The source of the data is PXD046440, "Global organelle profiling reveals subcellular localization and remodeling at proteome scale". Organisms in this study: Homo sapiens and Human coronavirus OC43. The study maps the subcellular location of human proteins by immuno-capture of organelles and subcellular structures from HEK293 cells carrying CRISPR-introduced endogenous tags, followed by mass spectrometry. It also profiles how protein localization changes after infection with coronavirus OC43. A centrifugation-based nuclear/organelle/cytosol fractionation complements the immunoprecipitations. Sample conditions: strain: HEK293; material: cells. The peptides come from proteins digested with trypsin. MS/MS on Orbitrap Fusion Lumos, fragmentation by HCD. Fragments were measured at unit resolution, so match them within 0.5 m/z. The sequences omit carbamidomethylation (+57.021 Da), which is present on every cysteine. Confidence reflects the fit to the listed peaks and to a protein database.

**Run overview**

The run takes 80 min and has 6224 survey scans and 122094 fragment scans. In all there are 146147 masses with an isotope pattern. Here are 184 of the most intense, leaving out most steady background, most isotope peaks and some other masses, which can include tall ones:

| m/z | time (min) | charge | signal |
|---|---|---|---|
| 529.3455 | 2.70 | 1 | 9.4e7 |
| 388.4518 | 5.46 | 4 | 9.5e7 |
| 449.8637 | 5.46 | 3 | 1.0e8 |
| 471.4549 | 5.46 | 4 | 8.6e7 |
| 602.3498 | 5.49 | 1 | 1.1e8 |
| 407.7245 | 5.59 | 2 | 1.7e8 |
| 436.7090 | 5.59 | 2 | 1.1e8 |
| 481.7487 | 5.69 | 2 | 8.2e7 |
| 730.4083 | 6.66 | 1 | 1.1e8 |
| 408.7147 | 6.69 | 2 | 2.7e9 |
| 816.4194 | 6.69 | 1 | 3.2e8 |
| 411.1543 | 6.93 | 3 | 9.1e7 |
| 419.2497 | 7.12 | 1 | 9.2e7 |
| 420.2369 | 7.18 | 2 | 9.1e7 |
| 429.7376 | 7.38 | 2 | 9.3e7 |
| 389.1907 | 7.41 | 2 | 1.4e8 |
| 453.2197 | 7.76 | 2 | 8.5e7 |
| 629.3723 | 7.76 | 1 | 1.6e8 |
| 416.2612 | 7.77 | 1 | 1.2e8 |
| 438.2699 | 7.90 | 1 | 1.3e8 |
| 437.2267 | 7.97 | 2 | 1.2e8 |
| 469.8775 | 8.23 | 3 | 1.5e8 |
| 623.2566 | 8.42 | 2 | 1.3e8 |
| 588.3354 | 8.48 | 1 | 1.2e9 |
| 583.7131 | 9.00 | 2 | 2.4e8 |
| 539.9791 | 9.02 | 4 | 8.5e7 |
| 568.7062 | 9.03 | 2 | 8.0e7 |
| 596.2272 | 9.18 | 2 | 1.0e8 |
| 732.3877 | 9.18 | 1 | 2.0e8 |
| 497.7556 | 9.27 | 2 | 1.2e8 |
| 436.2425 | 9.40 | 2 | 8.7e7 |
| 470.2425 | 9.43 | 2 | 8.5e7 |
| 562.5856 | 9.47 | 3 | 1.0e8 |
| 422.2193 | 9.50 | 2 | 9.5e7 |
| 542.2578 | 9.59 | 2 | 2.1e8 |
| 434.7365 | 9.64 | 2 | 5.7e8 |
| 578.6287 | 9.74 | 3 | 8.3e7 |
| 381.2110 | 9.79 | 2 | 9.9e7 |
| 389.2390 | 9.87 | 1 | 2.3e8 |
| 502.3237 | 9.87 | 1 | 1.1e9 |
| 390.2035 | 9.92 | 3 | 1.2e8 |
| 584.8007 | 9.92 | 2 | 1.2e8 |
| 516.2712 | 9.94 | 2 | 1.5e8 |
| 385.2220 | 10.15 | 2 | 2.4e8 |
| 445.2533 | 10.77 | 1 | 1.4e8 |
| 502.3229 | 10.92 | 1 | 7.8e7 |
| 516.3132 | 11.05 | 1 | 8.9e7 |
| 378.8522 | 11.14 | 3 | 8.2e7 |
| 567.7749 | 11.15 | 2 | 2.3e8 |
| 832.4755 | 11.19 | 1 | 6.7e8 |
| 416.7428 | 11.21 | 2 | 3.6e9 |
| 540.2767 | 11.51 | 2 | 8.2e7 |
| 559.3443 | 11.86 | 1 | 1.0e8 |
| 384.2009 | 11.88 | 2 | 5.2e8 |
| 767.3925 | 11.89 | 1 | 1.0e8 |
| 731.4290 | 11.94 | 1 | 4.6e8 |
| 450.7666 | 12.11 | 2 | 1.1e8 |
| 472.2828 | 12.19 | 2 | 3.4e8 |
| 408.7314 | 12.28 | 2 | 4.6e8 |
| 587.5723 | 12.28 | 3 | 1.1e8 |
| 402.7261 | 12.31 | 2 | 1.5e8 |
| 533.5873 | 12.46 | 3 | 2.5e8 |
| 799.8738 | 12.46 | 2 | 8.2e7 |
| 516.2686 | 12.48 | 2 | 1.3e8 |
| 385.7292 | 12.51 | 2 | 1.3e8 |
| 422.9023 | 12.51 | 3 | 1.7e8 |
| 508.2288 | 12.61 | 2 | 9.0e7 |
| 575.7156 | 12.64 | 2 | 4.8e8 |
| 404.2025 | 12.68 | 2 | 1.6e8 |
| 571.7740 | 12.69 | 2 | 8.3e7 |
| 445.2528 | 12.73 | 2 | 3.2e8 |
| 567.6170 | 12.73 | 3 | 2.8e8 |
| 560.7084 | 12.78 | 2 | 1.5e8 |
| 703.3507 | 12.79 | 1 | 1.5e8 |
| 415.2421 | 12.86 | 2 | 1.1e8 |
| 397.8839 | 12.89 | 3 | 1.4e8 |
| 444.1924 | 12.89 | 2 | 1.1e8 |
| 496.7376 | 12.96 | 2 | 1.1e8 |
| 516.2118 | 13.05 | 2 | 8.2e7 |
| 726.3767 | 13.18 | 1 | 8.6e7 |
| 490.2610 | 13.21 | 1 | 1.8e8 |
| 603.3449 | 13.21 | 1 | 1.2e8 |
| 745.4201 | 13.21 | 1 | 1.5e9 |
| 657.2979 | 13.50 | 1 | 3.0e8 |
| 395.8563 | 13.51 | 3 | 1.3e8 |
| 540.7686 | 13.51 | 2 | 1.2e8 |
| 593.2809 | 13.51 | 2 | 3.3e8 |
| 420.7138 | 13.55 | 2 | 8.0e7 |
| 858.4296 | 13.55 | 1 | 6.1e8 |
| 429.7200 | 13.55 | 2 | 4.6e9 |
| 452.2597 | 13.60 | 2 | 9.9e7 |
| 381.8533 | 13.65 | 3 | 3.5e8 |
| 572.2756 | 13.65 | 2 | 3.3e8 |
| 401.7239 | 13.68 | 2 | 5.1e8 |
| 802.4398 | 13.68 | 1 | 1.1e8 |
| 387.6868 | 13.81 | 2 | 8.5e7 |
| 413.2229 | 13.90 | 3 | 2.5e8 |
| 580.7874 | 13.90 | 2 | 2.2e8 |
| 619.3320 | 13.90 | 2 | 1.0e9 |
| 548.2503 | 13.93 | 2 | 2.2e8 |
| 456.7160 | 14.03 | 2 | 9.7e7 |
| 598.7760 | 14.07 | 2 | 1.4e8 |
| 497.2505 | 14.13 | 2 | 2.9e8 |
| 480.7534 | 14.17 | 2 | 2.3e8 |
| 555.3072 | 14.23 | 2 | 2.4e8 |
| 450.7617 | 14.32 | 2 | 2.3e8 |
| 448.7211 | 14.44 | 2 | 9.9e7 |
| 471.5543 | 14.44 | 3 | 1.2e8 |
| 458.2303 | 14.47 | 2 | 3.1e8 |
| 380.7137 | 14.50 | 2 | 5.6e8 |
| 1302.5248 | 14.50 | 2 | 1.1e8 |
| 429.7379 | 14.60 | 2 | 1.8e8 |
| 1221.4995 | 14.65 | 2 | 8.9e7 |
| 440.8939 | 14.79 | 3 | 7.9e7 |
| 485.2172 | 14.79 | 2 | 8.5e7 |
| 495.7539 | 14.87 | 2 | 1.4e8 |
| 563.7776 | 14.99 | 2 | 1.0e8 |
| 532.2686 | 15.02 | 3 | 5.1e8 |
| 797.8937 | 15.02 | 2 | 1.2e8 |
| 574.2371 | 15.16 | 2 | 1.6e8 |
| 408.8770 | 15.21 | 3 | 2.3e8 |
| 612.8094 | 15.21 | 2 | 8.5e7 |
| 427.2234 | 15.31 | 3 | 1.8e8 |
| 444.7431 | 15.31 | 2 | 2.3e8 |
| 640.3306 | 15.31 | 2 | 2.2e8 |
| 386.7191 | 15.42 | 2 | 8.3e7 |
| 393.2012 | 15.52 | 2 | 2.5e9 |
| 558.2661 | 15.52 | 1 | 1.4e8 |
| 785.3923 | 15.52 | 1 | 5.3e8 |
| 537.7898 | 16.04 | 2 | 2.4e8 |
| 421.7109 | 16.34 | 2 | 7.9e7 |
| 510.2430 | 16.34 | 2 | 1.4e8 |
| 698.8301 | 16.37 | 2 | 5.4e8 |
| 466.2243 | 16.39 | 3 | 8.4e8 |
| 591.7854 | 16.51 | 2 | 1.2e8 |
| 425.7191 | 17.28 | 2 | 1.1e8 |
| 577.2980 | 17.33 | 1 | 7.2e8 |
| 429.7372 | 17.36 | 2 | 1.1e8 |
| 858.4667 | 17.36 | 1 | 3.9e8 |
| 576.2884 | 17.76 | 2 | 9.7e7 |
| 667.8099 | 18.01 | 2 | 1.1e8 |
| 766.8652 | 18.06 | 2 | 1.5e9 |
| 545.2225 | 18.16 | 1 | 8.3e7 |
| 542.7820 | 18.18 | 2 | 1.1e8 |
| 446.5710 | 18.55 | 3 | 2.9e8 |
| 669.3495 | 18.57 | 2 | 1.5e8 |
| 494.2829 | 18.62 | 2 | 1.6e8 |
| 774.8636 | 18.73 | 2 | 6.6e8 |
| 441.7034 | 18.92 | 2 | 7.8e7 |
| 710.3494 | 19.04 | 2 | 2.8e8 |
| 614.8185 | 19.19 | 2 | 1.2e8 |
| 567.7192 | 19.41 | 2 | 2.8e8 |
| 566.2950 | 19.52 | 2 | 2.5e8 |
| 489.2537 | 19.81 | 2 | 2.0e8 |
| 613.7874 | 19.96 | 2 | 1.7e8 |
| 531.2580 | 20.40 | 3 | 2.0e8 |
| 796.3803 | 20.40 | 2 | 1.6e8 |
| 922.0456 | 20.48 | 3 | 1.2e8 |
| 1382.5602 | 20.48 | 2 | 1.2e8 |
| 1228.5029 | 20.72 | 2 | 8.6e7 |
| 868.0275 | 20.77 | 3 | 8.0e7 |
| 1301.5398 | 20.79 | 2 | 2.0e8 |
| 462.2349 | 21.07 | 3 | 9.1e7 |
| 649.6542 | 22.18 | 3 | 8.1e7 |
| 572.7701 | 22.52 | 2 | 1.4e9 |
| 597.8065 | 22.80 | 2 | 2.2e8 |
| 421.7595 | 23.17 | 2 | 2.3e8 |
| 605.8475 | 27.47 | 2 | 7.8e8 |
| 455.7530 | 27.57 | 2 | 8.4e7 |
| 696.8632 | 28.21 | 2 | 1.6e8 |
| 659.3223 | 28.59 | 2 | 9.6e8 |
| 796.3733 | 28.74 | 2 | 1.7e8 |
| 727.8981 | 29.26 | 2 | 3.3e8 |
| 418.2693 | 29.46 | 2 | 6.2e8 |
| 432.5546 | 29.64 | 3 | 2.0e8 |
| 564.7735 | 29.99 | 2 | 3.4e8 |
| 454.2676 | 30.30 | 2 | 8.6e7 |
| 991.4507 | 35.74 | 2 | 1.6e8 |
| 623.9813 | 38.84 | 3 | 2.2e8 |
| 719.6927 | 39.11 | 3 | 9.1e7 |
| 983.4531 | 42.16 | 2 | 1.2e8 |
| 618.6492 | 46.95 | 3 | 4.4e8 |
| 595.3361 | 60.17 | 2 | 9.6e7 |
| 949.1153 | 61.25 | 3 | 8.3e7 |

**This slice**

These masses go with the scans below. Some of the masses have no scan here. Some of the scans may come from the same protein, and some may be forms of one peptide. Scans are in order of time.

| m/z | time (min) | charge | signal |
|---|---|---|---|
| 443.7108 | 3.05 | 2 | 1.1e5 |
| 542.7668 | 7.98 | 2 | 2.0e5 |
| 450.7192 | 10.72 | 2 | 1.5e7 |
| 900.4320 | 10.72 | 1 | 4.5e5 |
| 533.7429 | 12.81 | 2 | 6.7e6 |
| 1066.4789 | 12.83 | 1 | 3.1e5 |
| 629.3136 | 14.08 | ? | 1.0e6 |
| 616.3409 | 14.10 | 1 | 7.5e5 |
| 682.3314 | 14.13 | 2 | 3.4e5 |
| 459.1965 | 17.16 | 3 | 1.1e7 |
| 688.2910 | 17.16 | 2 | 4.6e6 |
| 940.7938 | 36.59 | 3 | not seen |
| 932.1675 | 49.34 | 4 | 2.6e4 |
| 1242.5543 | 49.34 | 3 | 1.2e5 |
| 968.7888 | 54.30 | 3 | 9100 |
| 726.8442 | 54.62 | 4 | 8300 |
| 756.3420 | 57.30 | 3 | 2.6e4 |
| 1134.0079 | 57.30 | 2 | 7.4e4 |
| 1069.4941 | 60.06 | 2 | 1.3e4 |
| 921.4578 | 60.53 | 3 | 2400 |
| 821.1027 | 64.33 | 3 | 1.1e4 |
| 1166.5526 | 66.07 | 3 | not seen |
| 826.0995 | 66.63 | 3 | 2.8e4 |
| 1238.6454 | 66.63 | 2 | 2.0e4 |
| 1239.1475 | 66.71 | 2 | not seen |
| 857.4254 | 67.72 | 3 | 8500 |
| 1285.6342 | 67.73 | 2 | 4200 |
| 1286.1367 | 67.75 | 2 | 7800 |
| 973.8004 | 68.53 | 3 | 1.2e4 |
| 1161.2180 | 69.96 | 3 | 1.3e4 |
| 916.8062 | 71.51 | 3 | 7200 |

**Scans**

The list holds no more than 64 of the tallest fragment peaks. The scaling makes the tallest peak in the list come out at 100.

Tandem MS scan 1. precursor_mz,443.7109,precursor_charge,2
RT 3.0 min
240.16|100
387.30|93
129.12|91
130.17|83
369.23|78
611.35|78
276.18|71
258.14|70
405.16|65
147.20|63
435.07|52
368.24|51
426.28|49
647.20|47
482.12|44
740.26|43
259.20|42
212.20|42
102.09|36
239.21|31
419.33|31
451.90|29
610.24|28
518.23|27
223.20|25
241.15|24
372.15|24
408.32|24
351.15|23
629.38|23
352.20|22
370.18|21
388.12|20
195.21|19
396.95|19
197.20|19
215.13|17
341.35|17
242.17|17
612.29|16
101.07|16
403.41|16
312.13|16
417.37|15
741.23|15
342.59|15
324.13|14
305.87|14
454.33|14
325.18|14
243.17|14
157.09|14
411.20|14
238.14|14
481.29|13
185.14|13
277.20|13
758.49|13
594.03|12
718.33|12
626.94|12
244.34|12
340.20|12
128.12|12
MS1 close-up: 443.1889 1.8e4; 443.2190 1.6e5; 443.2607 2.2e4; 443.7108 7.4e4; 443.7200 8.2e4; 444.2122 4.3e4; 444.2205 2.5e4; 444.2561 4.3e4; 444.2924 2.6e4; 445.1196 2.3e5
Fragment matches:
129.12	y1-H2O
147.20	y1
212.20	a2
223.20	b2-NH3
240.16	b2
276.18	y2
324.13	y5(2+)
351.15	b3-H2O
369.23	b3
370.18	b3 13C
405.16	y3
435.07	p-H2O(2+)
482.12	b4
518.23	y4
611.35	b5
612.29	b5 13C
647.20	y5
740.26	b6
741.23	b6 13C
Putative peptide: [Gln->pyro-Glu]-QQEIEEK
Estimated probability: 0.99

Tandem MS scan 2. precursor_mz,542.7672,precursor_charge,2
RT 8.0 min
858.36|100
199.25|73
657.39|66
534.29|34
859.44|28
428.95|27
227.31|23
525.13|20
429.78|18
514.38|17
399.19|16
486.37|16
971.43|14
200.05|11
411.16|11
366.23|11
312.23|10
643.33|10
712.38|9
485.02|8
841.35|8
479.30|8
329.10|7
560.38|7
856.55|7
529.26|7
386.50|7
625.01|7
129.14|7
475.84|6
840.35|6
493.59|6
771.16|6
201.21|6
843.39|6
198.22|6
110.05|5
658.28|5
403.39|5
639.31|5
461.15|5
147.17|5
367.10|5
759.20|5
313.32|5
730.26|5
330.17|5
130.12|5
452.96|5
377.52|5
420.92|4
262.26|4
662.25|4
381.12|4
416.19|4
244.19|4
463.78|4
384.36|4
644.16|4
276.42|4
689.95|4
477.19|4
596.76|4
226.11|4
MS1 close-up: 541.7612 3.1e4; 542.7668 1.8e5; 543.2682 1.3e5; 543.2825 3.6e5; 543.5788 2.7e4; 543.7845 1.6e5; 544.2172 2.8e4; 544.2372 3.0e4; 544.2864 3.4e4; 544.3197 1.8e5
Fragment matches:
110.05	immonium H
129.14	y1-H2O
147.17	y1
199.25	a2
227.31	b2
244.19	y2-H2O
262.26	y2
381.12	y3-H2O
399.19	y3
486.37	y8(2+)
514.38	y4
643.33	y5
644.16	y5 13C
840.35	y7-H2O
841.35	y7-NH3
858.36	y7
859.44	y7 13C
971.43	y8
Putative peptide: LLSQEDHDK
Estimated probability: 0.99

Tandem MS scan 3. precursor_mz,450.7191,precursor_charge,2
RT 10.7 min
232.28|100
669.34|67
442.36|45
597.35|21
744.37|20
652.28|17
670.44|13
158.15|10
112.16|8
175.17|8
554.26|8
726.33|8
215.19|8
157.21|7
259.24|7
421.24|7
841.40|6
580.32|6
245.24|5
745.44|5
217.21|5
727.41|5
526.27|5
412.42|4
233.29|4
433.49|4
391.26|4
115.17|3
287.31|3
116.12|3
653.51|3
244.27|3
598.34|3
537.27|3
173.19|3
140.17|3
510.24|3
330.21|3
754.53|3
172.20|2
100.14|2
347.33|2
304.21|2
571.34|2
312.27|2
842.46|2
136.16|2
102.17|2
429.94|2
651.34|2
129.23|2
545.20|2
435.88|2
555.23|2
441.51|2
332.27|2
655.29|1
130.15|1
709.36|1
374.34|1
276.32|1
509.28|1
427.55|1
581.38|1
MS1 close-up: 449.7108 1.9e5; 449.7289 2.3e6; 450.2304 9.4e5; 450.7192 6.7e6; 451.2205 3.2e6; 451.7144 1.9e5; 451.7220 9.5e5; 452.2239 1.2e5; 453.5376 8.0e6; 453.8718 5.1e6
Fragment matches:
136.16	immonium Y
157.21	y1-H2O
158.15	y1-NH3
175.17	y1
215.19	y2-NH3
232.28	y2
287.31	b2-NH3
304.21	b2
330.21	y3-NH3
347.33	y3
391.26	b3
510.24	y4
526.27	a4
537.27	b4-NH3
554.26	b4
555.23	b4 13C
580.32	y5-NH3
581.38	y5-NH3 13C
597.35	y5
598.34	y5 13C
651.34	b5-H2O
652.28	b5-NH3
669.34	b5
670.44	b5 13C
744.37	y6
745.44	y6 13C
Putative peptide: RFSYDGR
Estimated probability: 0.99

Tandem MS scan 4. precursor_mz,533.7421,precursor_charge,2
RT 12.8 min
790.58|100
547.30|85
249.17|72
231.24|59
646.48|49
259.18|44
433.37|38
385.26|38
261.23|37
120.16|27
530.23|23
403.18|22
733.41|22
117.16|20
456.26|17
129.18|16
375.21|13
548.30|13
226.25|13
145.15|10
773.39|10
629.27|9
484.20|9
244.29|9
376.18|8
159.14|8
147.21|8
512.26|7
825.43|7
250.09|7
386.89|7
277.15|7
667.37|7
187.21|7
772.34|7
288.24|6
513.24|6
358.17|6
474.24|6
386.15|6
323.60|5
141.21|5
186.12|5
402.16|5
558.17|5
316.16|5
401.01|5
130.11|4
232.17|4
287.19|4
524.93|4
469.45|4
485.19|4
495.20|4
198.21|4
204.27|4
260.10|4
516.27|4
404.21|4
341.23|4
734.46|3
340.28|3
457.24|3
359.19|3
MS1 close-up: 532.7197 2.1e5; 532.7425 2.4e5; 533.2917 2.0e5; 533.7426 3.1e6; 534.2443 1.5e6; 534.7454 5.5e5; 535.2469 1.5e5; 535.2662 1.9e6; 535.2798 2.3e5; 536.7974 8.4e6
Fragment matches:
120.16	immonium F
129.18	y1-H2O
147.21	y1
244.29	y2-NH3
249.17	a2
259.18	b2-H2O
261.23	y2
277.15	b2
316.16	b3-H2O
403.18	b4-H2O
404.21	b4-H2O 13C
433.37	y4
530.23	y5-NH3
547.30	y5
548.30	y5 13C
629.27	y6-NH3
646.48	y6
733.41	y7
734.46	y7 13C
772.34	y8-H2O
773.39	y8-NH3
790.58	y8
Putative peptide: EFGSVNGDNK
Estimated probability: 0.99

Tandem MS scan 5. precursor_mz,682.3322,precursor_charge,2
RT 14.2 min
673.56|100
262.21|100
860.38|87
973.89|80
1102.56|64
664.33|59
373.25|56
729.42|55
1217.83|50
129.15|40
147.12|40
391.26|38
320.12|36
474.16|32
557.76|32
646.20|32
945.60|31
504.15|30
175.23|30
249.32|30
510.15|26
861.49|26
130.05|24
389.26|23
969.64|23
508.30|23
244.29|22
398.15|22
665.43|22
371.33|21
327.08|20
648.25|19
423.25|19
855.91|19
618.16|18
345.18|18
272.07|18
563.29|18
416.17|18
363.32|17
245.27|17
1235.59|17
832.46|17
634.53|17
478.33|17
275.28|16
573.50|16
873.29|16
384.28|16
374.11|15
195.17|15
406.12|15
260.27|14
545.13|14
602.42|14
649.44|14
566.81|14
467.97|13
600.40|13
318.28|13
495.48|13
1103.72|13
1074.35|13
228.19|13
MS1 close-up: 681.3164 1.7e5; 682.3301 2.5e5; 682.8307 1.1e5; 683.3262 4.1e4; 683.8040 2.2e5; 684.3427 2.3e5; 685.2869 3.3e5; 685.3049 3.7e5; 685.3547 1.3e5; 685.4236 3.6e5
Fragment matches:
129.15	a1
147.12	y1
228.19	a2
262.21	y2
318.28	y5(2+)
384.28	b3
391.26	y3
504.15	y4
600.40	b5
673.56	p-H2O(2+)
729.42	b6
860.38	b7
861.49	b7 13C
1102.56	b9
1103.72	b9 13C
1217.83	b10
Putative peptide: RVQSEEMLEDK
Estimated probability: 0.90

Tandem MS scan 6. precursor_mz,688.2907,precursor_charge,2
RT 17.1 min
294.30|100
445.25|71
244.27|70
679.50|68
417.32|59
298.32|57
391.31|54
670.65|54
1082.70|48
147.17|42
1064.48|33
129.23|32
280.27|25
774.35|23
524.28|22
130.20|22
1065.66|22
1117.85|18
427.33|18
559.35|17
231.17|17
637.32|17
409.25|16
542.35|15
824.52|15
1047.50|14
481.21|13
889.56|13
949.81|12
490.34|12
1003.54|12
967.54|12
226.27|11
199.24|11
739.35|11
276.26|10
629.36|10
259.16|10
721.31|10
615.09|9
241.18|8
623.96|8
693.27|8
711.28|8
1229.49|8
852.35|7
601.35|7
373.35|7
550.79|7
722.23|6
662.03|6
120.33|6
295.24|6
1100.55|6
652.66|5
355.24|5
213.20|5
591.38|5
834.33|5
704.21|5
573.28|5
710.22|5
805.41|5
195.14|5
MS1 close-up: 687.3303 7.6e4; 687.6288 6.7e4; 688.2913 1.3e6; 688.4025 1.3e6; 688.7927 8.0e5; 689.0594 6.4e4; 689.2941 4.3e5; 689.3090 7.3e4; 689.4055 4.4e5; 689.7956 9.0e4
Fragment matches:
120.33	immonium F
129.23	y1-H2O
147.17	y1
231.17	a2
241.18	b2-H2O
259.16	b2
276.26	y2-H2O
294.30	y2
355.24	b3-H2O
373.35	b3
409.25	y3
445.25	y7(2+)
524.28	y4
559.35	y9(2+)
623.96	y10(2+)
637.32	y5
679.50	p-H2O(2+)
711.28	a6
721.31	b6-H2O
739.35	b6
774.35	y6
834.33	b7-H2O
852.35	b7
889.56	y7
967.54	b8
1003.54	y8
1064.48	b9-H2O
1065.66	b9-H2O 13C
1082.70	b9
1100.55	y9-NH3
Putative peptide: EENNDHLDDFK
Estimated probability: 0.99

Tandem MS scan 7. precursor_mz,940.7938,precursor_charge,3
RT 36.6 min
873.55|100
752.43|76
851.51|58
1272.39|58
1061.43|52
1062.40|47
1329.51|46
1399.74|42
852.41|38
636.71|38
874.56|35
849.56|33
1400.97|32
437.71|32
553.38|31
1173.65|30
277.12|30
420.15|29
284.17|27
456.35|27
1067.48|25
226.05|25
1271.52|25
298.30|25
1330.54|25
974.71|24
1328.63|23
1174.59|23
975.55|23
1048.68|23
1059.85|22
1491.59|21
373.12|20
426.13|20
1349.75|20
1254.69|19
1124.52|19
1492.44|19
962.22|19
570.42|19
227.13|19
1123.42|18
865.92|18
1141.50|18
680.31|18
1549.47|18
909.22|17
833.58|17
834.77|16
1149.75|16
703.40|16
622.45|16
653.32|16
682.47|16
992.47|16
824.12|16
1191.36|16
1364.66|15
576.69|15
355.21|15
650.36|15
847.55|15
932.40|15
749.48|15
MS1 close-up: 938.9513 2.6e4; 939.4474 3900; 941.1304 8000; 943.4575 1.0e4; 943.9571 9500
Fragment matches:
420.15	y4
636.71	y12(2+)
653.32	b6
752.43	b7
833.58	b8-H2O
851.51	b8
852.41	b8 13C
873.55	y8
874.56	y8 13C
1061.43	y10
1123.42	b11
1254.69	y12-NH3
1271.52	y12
1328.63	y13
1349.75	b13
1399.74	y14
1491.59	b15
1492.44	b15 13C
Putative peptide: HTVEDAVVSQGPEAAGPLSTPQEVSASR selected as M+1
Estimated probability: 0.50
Other candidates: HTVEDAVVSQ[Deamidated]GPEAAGPLSTPQEVSASR (prob. 0.30); HTVEDAVVSQGPEAAGPLSTPQ[Deamidated]EVSASR (prob. 0.05)

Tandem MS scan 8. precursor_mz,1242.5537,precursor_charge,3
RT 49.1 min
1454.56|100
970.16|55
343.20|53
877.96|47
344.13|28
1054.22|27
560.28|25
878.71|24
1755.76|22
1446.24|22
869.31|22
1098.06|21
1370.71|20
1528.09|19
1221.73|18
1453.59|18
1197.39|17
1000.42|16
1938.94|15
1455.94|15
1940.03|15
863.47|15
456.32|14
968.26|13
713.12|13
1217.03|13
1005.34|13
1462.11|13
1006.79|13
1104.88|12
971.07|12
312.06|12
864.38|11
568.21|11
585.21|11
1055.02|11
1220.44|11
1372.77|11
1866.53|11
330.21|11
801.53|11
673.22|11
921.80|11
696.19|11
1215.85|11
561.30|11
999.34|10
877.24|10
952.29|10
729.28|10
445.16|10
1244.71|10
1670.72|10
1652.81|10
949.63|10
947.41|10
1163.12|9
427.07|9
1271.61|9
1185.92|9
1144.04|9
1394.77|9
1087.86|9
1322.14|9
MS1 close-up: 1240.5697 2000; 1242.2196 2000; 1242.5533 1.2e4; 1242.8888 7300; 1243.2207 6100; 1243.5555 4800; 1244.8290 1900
Fragment matches:
330.21	b3
343.20	y3
445.16	b4
456.32	y4
560.28	b5
561.30	b5 13C
585.21	y5
673.22	b6
877.96	y18(2+)
921.80	y19(2+)
970.16	y20(2+)
999.34	y9
1005.34	y21(2+)
1054.22	y22(2+)
1453.59	y29(2+)
1755.76	y34(2+)
1938.94	y20
1940.03	y20 13C
Putative peptide: DTLDDLFPNEDEQSPAPSPGGGDVSGQ[Deamidated]HGGYEIPAR
Estimated probability: 0.30

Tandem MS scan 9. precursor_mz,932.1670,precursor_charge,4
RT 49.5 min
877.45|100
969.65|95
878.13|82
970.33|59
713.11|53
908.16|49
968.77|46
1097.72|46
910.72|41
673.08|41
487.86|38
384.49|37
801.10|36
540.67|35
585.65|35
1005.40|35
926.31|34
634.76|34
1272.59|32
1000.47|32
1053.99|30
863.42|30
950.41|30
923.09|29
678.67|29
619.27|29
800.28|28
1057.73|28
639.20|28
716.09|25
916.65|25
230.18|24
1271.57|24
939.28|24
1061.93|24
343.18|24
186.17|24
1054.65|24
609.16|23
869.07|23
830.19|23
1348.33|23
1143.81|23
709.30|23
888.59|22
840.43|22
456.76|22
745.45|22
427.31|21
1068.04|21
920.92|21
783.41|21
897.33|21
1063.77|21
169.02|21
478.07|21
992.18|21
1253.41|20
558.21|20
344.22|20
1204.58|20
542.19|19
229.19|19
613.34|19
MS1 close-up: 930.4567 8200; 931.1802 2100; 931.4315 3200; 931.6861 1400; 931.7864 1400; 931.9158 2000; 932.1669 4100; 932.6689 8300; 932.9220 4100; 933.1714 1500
Fragment matches: nothing assigned
Putative peptide: not identified

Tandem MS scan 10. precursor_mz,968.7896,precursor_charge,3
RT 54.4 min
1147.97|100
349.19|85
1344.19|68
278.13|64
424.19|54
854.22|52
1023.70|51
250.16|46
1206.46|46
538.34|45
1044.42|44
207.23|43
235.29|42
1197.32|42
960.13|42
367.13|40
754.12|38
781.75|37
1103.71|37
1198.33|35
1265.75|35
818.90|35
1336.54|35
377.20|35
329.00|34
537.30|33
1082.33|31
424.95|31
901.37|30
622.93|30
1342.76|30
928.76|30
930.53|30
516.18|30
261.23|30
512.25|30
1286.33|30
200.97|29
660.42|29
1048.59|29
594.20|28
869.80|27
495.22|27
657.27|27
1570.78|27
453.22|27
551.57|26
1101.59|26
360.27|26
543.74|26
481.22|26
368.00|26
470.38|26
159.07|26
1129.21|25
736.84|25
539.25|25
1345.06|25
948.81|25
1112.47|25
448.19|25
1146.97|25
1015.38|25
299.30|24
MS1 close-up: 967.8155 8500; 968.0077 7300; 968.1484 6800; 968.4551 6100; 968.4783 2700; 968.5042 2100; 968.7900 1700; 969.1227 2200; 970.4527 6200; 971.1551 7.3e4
Fragment matches:
207.23	a2
235.29	b2
261.23	y2
349.19	b3
424.19	y3
470.38	b8(2+)
495.22	b4-NH3 or y8(2+)
512.25	b4
537.30	y4
594.20	b5-NH3
657.27	y5-NH3
818.90	y13(2+)
1101.59	y9-NH3
1112.47	y18(2+)
1147.97	y19(2+)
1197.32	y20(2+)
1265.75	y10
1336.54	y11
Putative peptide: AYNYVAQEVDDYHAFQ[Deamidated]TLTHIYNK
Estimated probability: 0.35
Other candidates: AYNYVAQEVDDYHAFQTLTHIYN[Deamidated]K (prob. 0.20); AYNYVAQEVDDYHAFQTLTHIYNK selected as M+1 (prob. 0.05)

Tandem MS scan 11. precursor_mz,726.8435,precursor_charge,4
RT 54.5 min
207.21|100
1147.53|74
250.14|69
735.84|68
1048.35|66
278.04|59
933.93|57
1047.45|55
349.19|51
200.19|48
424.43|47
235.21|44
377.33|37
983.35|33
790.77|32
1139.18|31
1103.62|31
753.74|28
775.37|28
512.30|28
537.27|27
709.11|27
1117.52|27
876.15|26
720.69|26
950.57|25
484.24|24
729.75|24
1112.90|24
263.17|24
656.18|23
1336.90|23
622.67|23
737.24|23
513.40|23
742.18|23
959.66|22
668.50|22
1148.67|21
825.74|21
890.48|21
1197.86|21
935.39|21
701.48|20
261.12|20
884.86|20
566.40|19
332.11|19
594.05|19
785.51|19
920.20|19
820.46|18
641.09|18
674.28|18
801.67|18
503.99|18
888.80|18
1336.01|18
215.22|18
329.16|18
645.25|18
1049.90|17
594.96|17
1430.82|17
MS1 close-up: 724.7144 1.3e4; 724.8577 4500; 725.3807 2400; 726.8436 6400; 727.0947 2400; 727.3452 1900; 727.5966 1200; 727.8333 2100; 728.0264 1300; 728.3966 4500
Fragment matches:
207.21	a2
235.21	b2
261.12	y2
332.11	b3-NH3
349.19	b3
424.43	y3
484.24	a4
512.30	b4
537.27	y4
668.50	y11(2+)
674.28	y5
737.24	y12(2+)
775.37	y6
820.46	b14(2+)
876.15	y14(2+)
933.93	y15(2+)
983.35	y16(2+)
1047.45	y17(2+)
1117.52	y9
1147.53	y19(2+)
Putative peptide: AYNYVAQEVDDYHAFQTLTHIYNK selected as M+1
Estimated probability: 0.45
Other candidates: AYNYVAQEVDDYHAFQ[Deamidated]TLTHIYNK (prob. 0.20); AYNYVAQ[Deamidated]EVDDYHAFQTLTHIYNK (prob. 0.15)

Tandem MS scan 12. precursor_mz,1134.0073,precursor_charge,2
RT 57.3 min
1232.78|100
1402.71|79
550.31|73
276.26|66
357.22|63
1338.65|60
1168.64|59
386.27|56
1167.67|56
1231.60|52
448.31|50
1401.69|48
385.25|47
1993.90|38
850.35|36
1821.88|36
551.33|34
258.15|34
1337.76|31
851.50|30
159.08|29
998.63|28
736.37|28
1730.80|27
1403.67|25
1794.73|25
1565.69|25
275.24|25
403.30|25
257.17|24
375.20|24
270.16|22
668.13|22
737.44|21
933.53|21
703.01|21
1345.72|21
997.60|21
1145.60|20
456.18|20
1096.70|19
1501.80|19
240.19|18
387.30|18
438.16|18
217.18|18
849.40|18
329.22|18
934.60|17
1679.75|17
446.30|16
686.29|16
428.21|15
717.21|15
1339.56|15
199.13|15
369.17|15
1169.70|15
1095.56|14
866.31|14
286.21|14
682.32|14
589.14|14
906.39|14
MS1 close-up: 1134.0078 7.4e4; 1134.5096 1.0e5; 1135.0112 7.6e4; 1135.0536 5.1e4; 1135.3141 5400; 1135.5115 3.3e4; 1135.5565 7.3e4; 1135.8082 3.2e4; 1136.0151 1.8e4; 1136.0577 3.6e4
Fragment matches:
257.17	y2-H2O
258.15	y2-NH3
270.16	b3-H2O
275.24	y2
357.22	b4-H2O
375.20	b4
385.25	y3-H2O
403.30	y3
446.30	a5
456.18	b5-H2O
550.31	y4
551.33	y4 13C
589.14	b6
686.29	b7-NH3
736.37	y5
849.40	b8-NH3
850.35	y6
866.31	b8
906.39	b9-NH3
997.60	y7
1231.60	y9
1401.69	y11
Putative peptide: ASESVDNYGISFM[Oxidation]NWFQQK
Estimated probability: 0.99

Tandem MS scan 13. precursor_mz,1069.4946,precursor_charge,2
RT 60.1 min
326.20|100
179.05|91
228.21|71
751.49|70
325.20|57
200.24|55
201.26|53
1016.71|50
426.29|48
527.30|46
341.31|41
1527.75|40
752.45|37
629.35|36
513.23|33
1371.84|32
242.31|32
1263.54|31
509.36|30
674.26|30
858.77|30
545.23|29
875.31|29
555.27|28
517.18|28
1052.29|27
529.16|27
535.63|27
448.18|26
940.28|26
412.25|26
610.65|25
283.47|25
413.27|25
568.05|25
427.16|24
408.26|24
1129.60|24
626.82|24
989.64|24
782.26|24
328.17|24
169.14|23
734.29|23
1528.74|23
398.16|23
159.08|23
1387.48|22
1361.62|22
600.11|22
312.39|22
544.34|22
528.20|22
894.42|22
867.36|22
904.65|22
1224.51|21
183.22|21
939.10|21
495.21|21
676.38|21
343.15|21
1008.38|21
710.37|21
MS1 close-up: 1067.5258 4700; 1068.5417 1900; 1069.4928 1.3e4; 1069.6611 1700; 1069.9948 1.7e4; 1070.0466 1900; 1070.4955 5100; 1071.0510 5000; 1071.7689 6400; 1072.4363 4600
Fragment matches:
179.05	y1
200.24	a2
228.21	b2
326.20	y2
341.31	b3
509.36	b5-H2O
527.30	b5
528.20	b5 13C
674.26	b6
734.29	y6-NH3
751.49	y6
752.45	y6 13C
875.31	b8
1129.60	a11
1263.54	y11
1387.48	b13
Putative peptide: NLIEGFNSPGQETPLNTFC
Estimated probability: 0.99

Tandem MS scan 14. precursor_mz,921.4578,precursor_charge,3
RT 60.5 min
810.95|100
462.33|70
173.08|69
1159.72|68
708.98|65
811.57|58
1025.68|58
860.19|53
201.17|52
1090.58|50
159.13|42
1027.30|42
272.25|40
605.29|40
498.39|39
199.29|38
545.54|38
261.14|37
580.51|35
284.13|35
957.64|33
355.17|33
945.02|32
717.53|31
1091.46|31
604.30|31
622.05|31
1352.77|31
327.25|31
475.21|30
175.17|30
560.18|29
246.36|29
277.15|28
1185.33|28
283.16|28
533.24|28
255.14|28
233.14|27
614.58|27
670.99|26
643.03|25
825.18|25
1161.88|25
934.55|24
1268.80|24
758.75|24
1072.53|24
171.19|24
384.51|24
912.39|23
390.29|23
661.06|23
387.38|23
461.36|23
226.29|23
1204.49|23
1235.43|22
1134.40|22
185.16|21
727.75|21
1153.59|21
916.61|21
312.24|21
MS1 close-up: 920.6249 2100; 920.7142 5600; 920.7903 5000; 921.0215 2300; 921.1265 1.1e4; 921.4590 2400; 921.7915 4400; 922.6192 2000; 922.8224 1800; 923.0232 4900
Fragment matches:
175.17	y1
246.36	y2
283.16	a2
580.51	y11(2+)
622.05	y12-H3PO4(2+)
670.99	y12(2+)
727.75	y13(2+)
811.57	y15(2+)
860.19	y16(2+)
916.61	y17(2+)
934.55	b18-H3PO4(2+)
945.02	y18(2+)
1159.72	y11
Putative peptide: YFEGEFTGLPPALT[Phospho]PPAPHSLLTAR
Estimated probability: 0.90

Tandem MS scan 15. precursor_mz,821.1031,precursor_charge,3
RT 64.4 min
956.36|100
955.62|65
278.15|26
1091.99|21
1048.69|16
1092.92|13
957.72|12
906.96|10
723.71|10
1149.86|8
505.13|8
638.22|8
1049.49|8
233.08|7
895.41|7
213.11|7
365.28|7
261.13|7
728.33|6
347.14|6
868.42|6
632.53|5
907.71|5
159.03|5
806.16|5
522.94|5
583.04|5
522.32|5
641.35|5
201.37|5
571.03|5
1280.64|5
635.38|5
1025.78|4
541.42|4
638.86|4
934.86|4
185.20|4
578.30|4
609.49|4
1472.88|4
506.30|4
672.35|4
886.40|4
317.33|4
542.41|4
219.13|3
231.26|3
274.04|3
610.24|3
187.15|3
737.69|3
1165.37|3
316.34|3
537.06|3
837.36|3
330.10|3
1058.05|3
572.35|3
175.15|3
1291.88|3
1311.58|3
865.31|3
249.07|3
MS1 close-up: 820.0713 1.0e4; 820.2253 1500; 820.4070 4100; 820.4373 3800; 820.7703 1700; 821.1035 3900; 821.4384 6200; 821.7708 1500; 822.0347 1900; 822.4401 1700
Fragment matches:
159.03	immonium W
175.15	y1
261.13	b2-NH3
278.15	b2
347.14	b3-H2O
365.28	b3
541.42	y5
578.30	y10(2+)
868.42	y8-H2O
886.40	y8
906.96	y16(2+)
955.62	y17(2+)
1048.69	y18(2+)
1091.99	y19(2+)
Putative peptide: YNSWPSSLQELLRPTFPGVIR selected as M+1
Estimated probability: 0.90

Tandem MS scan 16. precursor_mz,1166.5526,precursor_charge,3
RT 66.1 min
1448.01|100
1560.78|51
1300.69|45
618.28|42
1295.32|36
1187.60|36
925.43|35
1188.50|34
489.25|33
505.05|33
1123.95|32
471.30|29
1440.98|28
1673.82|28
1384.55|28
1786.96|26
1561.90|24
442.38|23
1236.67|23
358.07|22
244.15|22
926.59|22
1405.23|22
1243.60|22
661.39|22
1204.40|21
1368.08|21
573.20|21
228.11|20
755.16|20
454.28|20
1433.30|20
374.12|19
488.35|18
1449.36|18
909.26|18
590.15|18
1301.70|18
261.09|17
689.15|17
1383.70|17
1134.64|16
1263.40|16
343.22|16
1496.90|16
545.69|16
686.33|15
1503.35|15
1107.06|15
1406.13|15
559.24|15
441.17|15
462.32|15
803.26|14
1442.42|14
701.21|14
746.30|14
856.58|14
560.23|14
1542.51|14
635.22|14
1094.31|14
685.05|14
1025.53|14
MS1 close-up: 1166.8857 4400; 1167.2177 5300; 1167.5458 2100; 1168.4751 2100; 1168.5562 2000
Fragment matches:
228.11	b2
244.15	y2-NH3
261.09	y2
343.22	b3
374.12	y3
454.28	b4-NH3 or y8-H2O(2+)
471.30	b4 or y4-H2O
489.25	y4
618.28	y5 or b5
746.30	b7
856.58	b15(2+)
925.43	y8
926.59	y8 13C
1123.95	y19(2+)
1187.60	y10 or y20(2+)
1295.32	y22(2+)
1300.69	y11
1301.70	y11 13C
1405.23	y24(2+)
1440.98	y25(2+) or b25(2+)
1560.78	y13
1561.90	y13 13C
1673.82	y14
1786.96	y15
Putative peptide: INDQFAGYSQQDSQELLLFLM[Oxidation]DGLHEDLNK
Estimated probability: 0.99

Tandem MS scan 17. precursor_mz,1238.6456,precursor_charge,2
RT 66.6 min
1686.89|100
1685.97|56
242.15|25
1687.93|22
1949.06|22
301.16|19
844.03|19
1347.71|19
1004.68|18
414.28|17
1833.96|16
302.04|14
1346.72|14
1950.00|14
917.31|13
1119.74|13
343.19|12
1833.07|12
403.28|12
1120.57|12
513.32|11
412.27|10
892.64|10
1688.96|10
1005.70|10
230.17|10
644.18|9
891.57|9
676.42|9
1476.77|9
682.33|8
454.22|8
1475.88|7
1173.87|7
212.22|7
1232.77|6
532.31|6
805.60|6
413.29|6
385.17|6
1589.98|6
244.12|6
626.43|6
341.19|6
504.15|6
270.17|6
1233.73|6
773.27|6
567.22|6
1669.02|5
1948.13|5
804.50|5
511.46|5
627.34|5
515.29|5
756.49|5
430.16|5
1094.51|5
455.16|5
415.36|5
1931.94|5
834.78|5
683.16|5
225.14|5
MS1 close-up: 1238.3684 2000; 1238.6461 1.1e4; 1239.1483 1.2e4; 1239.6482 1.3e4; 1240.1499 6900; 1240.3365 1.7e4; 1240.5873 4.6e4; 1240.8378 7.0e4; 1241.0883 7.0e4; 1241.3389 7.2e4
Fragment matches:
225.14	b2-NH3
242.15	b2
244.12	y2
301.16	y3
343.19	b3
412.27	b4-H2O
414.28	y4
415.36	y4 13C
430.16	b4
513.32	y5
626.43	b6-H2O
644.18	b6
676.42	y6
773.27	b7-H2O
804.50	y7
891.57	y8
917.31	y16(2+)
1004.68	y9
1005.70	y9 13C
1119.74	y10
1232.77	y11
1233.73	y11 13C
1346.72	y12
1475.88	y13
1669.02	y15-NH3
1685.97	y15
1833.07	y16
1833.96	y16 13C
1948.13	y17
Putative peptide: LQTSVDFPLENLDLSQYVIGPK
Estimated probability: 0.99

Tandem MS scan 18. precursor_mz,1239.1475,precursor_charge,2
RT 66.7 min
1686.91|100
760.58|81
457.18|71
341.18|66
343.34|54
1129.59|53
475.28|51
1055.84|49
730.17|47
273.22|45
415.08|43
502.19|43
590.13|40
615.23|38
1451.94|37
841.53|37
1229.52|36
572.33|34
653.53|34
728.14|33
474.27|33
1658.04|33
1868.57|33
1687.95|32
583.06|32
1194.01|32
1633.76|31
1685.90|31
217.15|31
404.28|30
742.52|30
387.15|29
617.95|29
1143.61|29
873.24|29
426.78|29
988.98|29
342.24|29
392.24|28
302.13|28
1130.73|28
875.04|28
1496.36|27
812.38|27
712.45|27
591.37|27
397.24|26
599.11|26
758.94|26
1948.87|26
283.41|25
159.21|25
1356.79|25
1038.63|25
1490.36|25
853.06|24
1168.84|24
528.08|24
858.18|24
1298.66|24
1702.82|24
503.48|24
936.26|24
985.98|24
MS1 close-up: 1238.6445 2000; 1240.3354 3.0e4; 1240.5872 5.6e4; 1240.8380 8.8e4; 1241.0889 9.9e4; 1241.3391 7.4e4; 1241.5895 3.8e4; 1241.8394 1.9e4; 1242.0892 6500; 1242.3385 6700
Fragment matches: nothing assigned
Putative peptide: unidentified

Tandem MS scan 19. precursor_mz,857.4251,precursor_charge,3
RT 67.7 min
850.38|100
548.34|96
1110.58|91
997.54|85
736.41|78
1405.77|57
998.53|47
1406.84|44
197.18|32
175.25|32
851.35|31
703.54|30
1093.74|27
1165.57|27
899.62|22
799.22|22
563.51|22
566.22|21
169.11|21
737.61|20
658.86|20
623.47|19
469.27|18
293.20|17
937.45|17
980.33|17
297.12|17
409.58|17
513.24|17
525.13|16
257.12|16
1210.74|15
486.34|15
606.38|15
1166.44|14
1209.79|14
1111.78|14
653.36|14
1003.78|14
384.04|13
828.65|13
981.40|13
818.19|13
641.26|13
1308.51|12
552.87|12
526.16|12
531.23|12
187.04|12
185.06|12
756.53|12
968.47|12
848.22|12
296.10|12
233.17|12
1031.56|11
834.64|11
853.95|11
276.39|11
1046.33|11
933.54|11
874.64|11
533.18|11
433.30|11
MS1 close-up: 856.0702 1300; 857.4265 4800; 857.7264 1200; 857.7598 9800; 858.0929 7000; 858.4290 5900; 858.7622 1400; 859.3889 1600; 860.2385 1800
Fragment matches:
175.25	y1
433.30	y3-H2O
513.24	b4
548.34	y4
641.26	b5
703.54	y12(2+)
736.41	y6
737.61	y6 13C
850.38	y7
851.35	y7 13C
937.45	b9-H2O
997.54	y8
998.53	y8 13C
1110.58	y9
1165.57	b11
1166.44	b11 13C
1209.79	y10
1405.77	y12
1406.84	y12 13C
Putative peptide: GYYEQTGVGPLPVVLFNGMPFER
Estimated probability: 0.99

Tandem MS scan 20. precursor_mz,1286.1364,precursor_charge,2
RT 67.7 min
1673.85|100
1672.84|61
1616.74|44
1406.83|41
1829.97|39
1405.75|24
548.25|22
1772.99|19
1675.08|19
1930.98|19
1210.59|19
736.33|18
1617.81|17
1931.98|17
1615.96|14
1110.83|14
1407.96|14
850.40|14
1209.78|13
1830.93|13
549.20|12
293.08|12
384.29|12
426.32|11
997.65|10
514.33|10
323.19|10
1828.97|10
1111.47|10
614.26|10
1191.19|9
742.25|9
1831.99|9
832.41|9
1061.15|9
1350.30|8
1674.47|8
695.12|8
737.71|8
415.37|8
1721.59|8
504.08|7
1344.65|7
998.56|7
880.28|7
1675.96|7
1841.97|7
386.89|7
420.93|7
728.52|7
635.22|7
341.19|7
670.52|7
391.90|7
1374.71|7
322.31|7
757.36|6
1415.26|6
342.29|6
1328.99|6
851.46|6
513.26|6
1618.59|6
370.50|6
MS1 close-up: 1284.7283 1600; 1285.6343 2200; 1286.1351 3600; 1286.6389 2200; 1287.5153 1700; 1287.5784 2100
Compared with scan 19, this peptide measures about 1.00 Da heavier. Recurring here: scan 19's b4, y4 and y6.
Fragment matches:
384.29	b3
513.26	b4
548.25	y4
736.33	y6
742.25	b6
880.28	b8-H2O
1111.47	y9
1210.59	y10
1344.65	b13-NH3
1406.83	y12
1407.96	y12 13C
1616.74	y14
1617.81	y14 13C
1673.85	y15
1772.99	y16
1829.97	y17
1830.93	y17 13C
1930.98	y18
1931.98	y18 13C
Putative peptide: GYYEQTGVGPLPVVLFN[Deamidated]GMPFER
Estimated probability: 0.90

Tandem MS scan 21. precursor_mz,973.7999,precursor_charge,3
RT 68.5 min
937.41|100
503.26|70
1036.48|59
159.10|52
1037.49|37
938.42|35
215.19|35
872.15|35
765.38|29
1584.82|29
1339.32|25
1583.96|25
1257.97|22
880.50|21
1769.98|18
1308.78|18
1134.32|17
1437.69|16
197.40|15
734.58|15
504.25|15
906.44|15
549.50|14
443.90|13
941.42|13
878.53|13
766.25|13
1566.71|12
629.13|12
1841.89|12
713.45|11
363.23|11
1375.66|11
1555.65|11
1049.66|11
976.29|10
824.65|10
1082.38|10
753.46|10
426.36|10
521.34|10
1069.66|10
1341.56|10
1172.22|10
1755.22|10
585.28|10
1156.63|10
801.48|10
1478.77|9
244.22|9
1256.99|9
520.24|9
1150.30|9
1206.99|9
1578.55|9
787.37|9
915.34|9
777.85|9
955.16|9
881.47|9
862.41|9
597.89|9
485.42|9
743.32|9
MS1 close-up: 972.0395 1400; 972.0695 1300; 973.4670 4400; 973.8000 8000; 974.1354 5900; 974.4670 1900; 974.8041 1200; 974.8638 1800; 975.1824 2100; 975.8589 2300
Fragment matches: nothing assigned
Putative peptide: unassigned

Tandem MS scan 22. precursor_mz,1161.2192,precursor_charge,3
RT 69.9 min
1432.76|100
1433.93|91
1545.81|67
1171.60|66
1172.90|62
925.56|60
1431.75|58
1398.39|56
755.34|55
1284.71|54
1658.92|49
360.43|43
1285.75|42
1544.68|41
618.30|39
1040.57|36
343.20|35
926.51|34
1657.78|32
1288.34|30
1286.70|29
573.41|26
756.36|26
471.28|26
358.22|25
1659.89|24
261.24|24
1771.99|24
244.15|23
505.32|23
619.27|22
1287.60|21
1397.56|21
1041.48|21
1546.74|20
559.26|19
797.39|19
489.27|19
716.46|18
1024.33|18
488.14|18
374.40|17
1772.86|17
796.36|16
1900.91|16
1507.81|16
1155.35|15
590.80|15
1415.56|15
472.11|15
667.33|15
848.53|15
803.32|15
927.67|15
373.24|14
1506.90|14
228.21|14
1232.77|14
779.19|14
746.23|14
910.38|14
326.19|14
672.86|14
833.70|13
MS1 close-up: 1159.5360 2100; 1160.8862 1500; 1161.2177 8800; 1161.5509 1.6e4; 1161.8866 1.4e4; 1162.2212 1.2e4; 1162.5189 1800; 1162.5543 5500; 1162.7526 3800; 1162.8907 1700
Compared with scan 16, the neutral mass is about 16.00 Da lighter. The peaks in common include that scan's b2, b3, y2, y3, y4 and y8. Moved by the same mass, divided by the ion's charge: scan 16's y11 to 1284.71, y13 to 1544.68, y14 to 1657.78, y24(2+) to 1397.56.
Fragment matches:
228.21	b2
244.15	y2-NH3
261.24	y2
326.19	b3-NH3
343.20	b3
374.40	y3
471.28	b4
489.27	y4
618.30	b5 or y5
716.46	y12(2+)
755.34	y6
756.36	y6 13C
925.56	y8
926.51	y8 13C
1040.57	y9
1041.48	y9 13C
1155.35	p-H2O(3+)
1171.60	y10
1284.71	y11
1285.75	y11 13C
1397.56	y24(2+)
1431.75	y12
1432.76	y25(2+) or b25(2+)
1544.68	y13
1545.81	b27-H2O(2+)
1657.78	y14
Putative peptide: INDQFAGYSQQDSQELLLFLMDGLHEDLNK
Estimated probability: 0.99

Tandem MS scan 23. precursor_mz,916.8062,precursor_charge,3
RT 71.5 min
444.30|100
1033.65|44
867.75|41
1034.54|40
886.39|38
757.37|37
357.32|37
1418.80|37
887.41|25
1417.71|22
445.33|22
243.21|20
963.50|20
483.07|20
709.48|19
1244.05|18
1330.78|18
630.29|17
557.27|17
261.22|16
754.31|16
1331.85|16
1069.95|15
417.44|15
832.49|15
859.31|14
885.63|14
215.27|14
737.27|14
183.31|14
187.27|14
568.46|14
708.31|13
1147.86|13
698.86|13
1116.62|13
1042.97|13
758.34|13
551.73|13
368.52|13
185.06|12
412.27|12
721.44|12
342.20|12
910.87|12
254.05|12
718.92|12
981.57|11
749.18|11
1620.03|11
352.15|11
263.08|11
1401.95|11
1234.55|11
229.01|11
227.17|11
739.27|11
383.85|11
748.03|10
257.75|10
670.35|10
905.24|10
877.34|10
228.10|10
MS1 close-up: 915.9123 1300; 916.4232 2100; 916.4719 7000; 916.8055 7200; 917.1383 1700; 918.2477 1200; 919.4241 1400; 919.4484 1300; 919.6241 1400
Fragment matches:
215.27	a2
243.21	b2
357.32	y3
444.30	y4
445.33	y4 13C
557.27	y5
670.35	y6
709.48	y13(2+)
749.18	b16-H2O(2+)
754.31	b9
757.37	y7
758.34	y7 13C
867.75	b10
886.39	y8
887.41	y8 13C
910.87	p-H2O(3+)
963.50	b11-H2O
981.57	b11
1033.65	y9
1330.78	b14
1331.85	b14 13C
1417.71	y13
1620.03	y15
Putative peptide: LEAAGGPSALNFDSPSSLFESLISPIK selected as M+1
Estimated probability: 0.65

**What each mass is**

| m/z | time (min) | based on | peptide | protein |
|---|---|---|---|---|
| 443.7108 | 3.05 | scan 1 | [Gln->pyro-Glu]-QQEIEEK | ARGLU1 |
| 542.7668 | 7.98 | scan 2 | LLSQEDHDK | ANKRD27 |
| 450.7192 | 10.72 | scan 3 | RFSYDGR | USP8 |
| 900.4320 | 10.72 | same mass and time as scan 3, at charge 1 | RFSYDGR | USP8 |
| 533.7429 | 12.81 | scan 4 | EFGSVNGDNK | KLC2 |
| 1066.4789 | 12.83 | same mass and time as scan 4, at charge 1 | EFGSVNGDNK | KLC2 |
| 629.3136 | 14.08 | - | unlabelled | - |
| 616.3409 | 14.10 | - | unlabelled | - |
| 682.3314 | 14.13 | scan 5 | RVQSEEMLEDK | DHX37 |
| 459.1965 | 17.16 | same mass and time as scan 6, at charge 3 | EENNDHLDDFK | USP8 |
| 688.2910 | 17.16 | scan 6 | EENNDHLDDFK | USP8 |
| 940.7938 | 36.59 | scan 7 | HTVEDAVVSQGPEAAGPLSTPQEVSASR selected as M+1 (modification uncertain) | ANKRD27 |
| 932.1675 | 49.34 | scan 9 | unlabelled | - |
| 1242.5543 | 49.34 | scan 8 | DTLDDLFPNEDEQSPAPSPGGGDVSGQ[Deamidated]HGGYEIPAR (only a guess) | KLC2, if the peptide is right |
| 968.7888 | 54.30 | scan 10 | AYNYVAQEVDDYHAFQ[Deamidated]TLTHIYNK (only a guess) | UGGT1, if the peptide is right |
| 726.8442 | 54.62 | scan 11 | AYNYVAQEVDDYHAFQTLTHIYNK selected as M+1 (only a guess) | UGGT1, if the peptide is right |
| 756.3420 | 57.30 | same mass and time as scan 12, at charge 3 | ASESVDNYGISFM[Oxidation]NWFQQK | - |
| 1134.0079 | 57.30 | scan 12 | ASESVDNYGISFM[Oxidation]NWFQQK | - |
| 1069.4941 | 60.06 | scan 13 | NLIEGFNSPGQETPLNTFC | MAP7D2 |
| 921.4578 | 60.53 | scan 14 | YFEGEFTGLPPALT[Phospho]PPAPHSLLTAR | PKN3 |
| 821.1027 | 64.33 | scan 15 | YNSWPSSLQELLRPTFPGVIR selected as M+1 | UGGT1 |
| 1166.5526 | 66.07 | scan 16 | INDQFAGYSQQDSQELLLFLM[Oxidation]DGLHEDLNK | USP8 |
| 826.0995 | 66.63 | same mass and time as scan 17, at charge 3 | LQTSVDFPLENLDLSQYVIGPK | USP8 |
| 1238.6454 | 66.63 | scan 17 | LQTSVDFPLENLDLSQYVIGPK | USP8 |
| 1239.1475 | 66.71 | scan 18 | unlabelled | - |
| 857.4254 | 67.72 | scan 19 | GYYEQTGVGPLPVVLFNGMPFER | UGGT1 |
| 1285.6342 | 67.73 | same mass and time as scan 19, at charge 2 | GYYEQTGVGPLPVVLFNGMPFER | UGGT1 |
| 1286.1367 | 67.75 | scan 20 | GYYEQTGVGPLPVVLFN[Deamidated]GMPFER | UGGT1 |
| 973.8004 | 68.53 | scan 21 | unlabelled | - |
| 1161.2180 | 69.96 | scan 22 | INDQFAGYSQQDSQELLLFLMDGLHEDLNK | USP8 |
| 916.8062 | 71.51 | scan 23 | LEAAGGPSALNFDSPSSLFESLISPIK selected as M+1 (uncertain) | RIOX2, if the peptide is right |

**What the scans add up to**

- Scans 2 and 7: 2 peptides of Ankyrin repeat domain-containing protein 27 (ANKRD27, Q96NW4). These scans cover residues 416-424 and 1022-1049 of its 1050 residues.
- Scans 3, 6, 16, 17 and 22: 4 peptides of Ubiquitin carboxyl-terminal hydrolase 8 (USP8, P40818). These scans cover residues 857-886, 895-905, 1013-1019 and 1024-1045 of its 1118 residues.
- Scans 15, 19 and 20: 2 peptides of UDP-glucose:glycoprotein glucosyltransferase 1 (UGGT1, Q9NYU2). These scans cover residues 470-490 and 621-643 of its 1555 residues. Scans 10 and 11 may belong here too.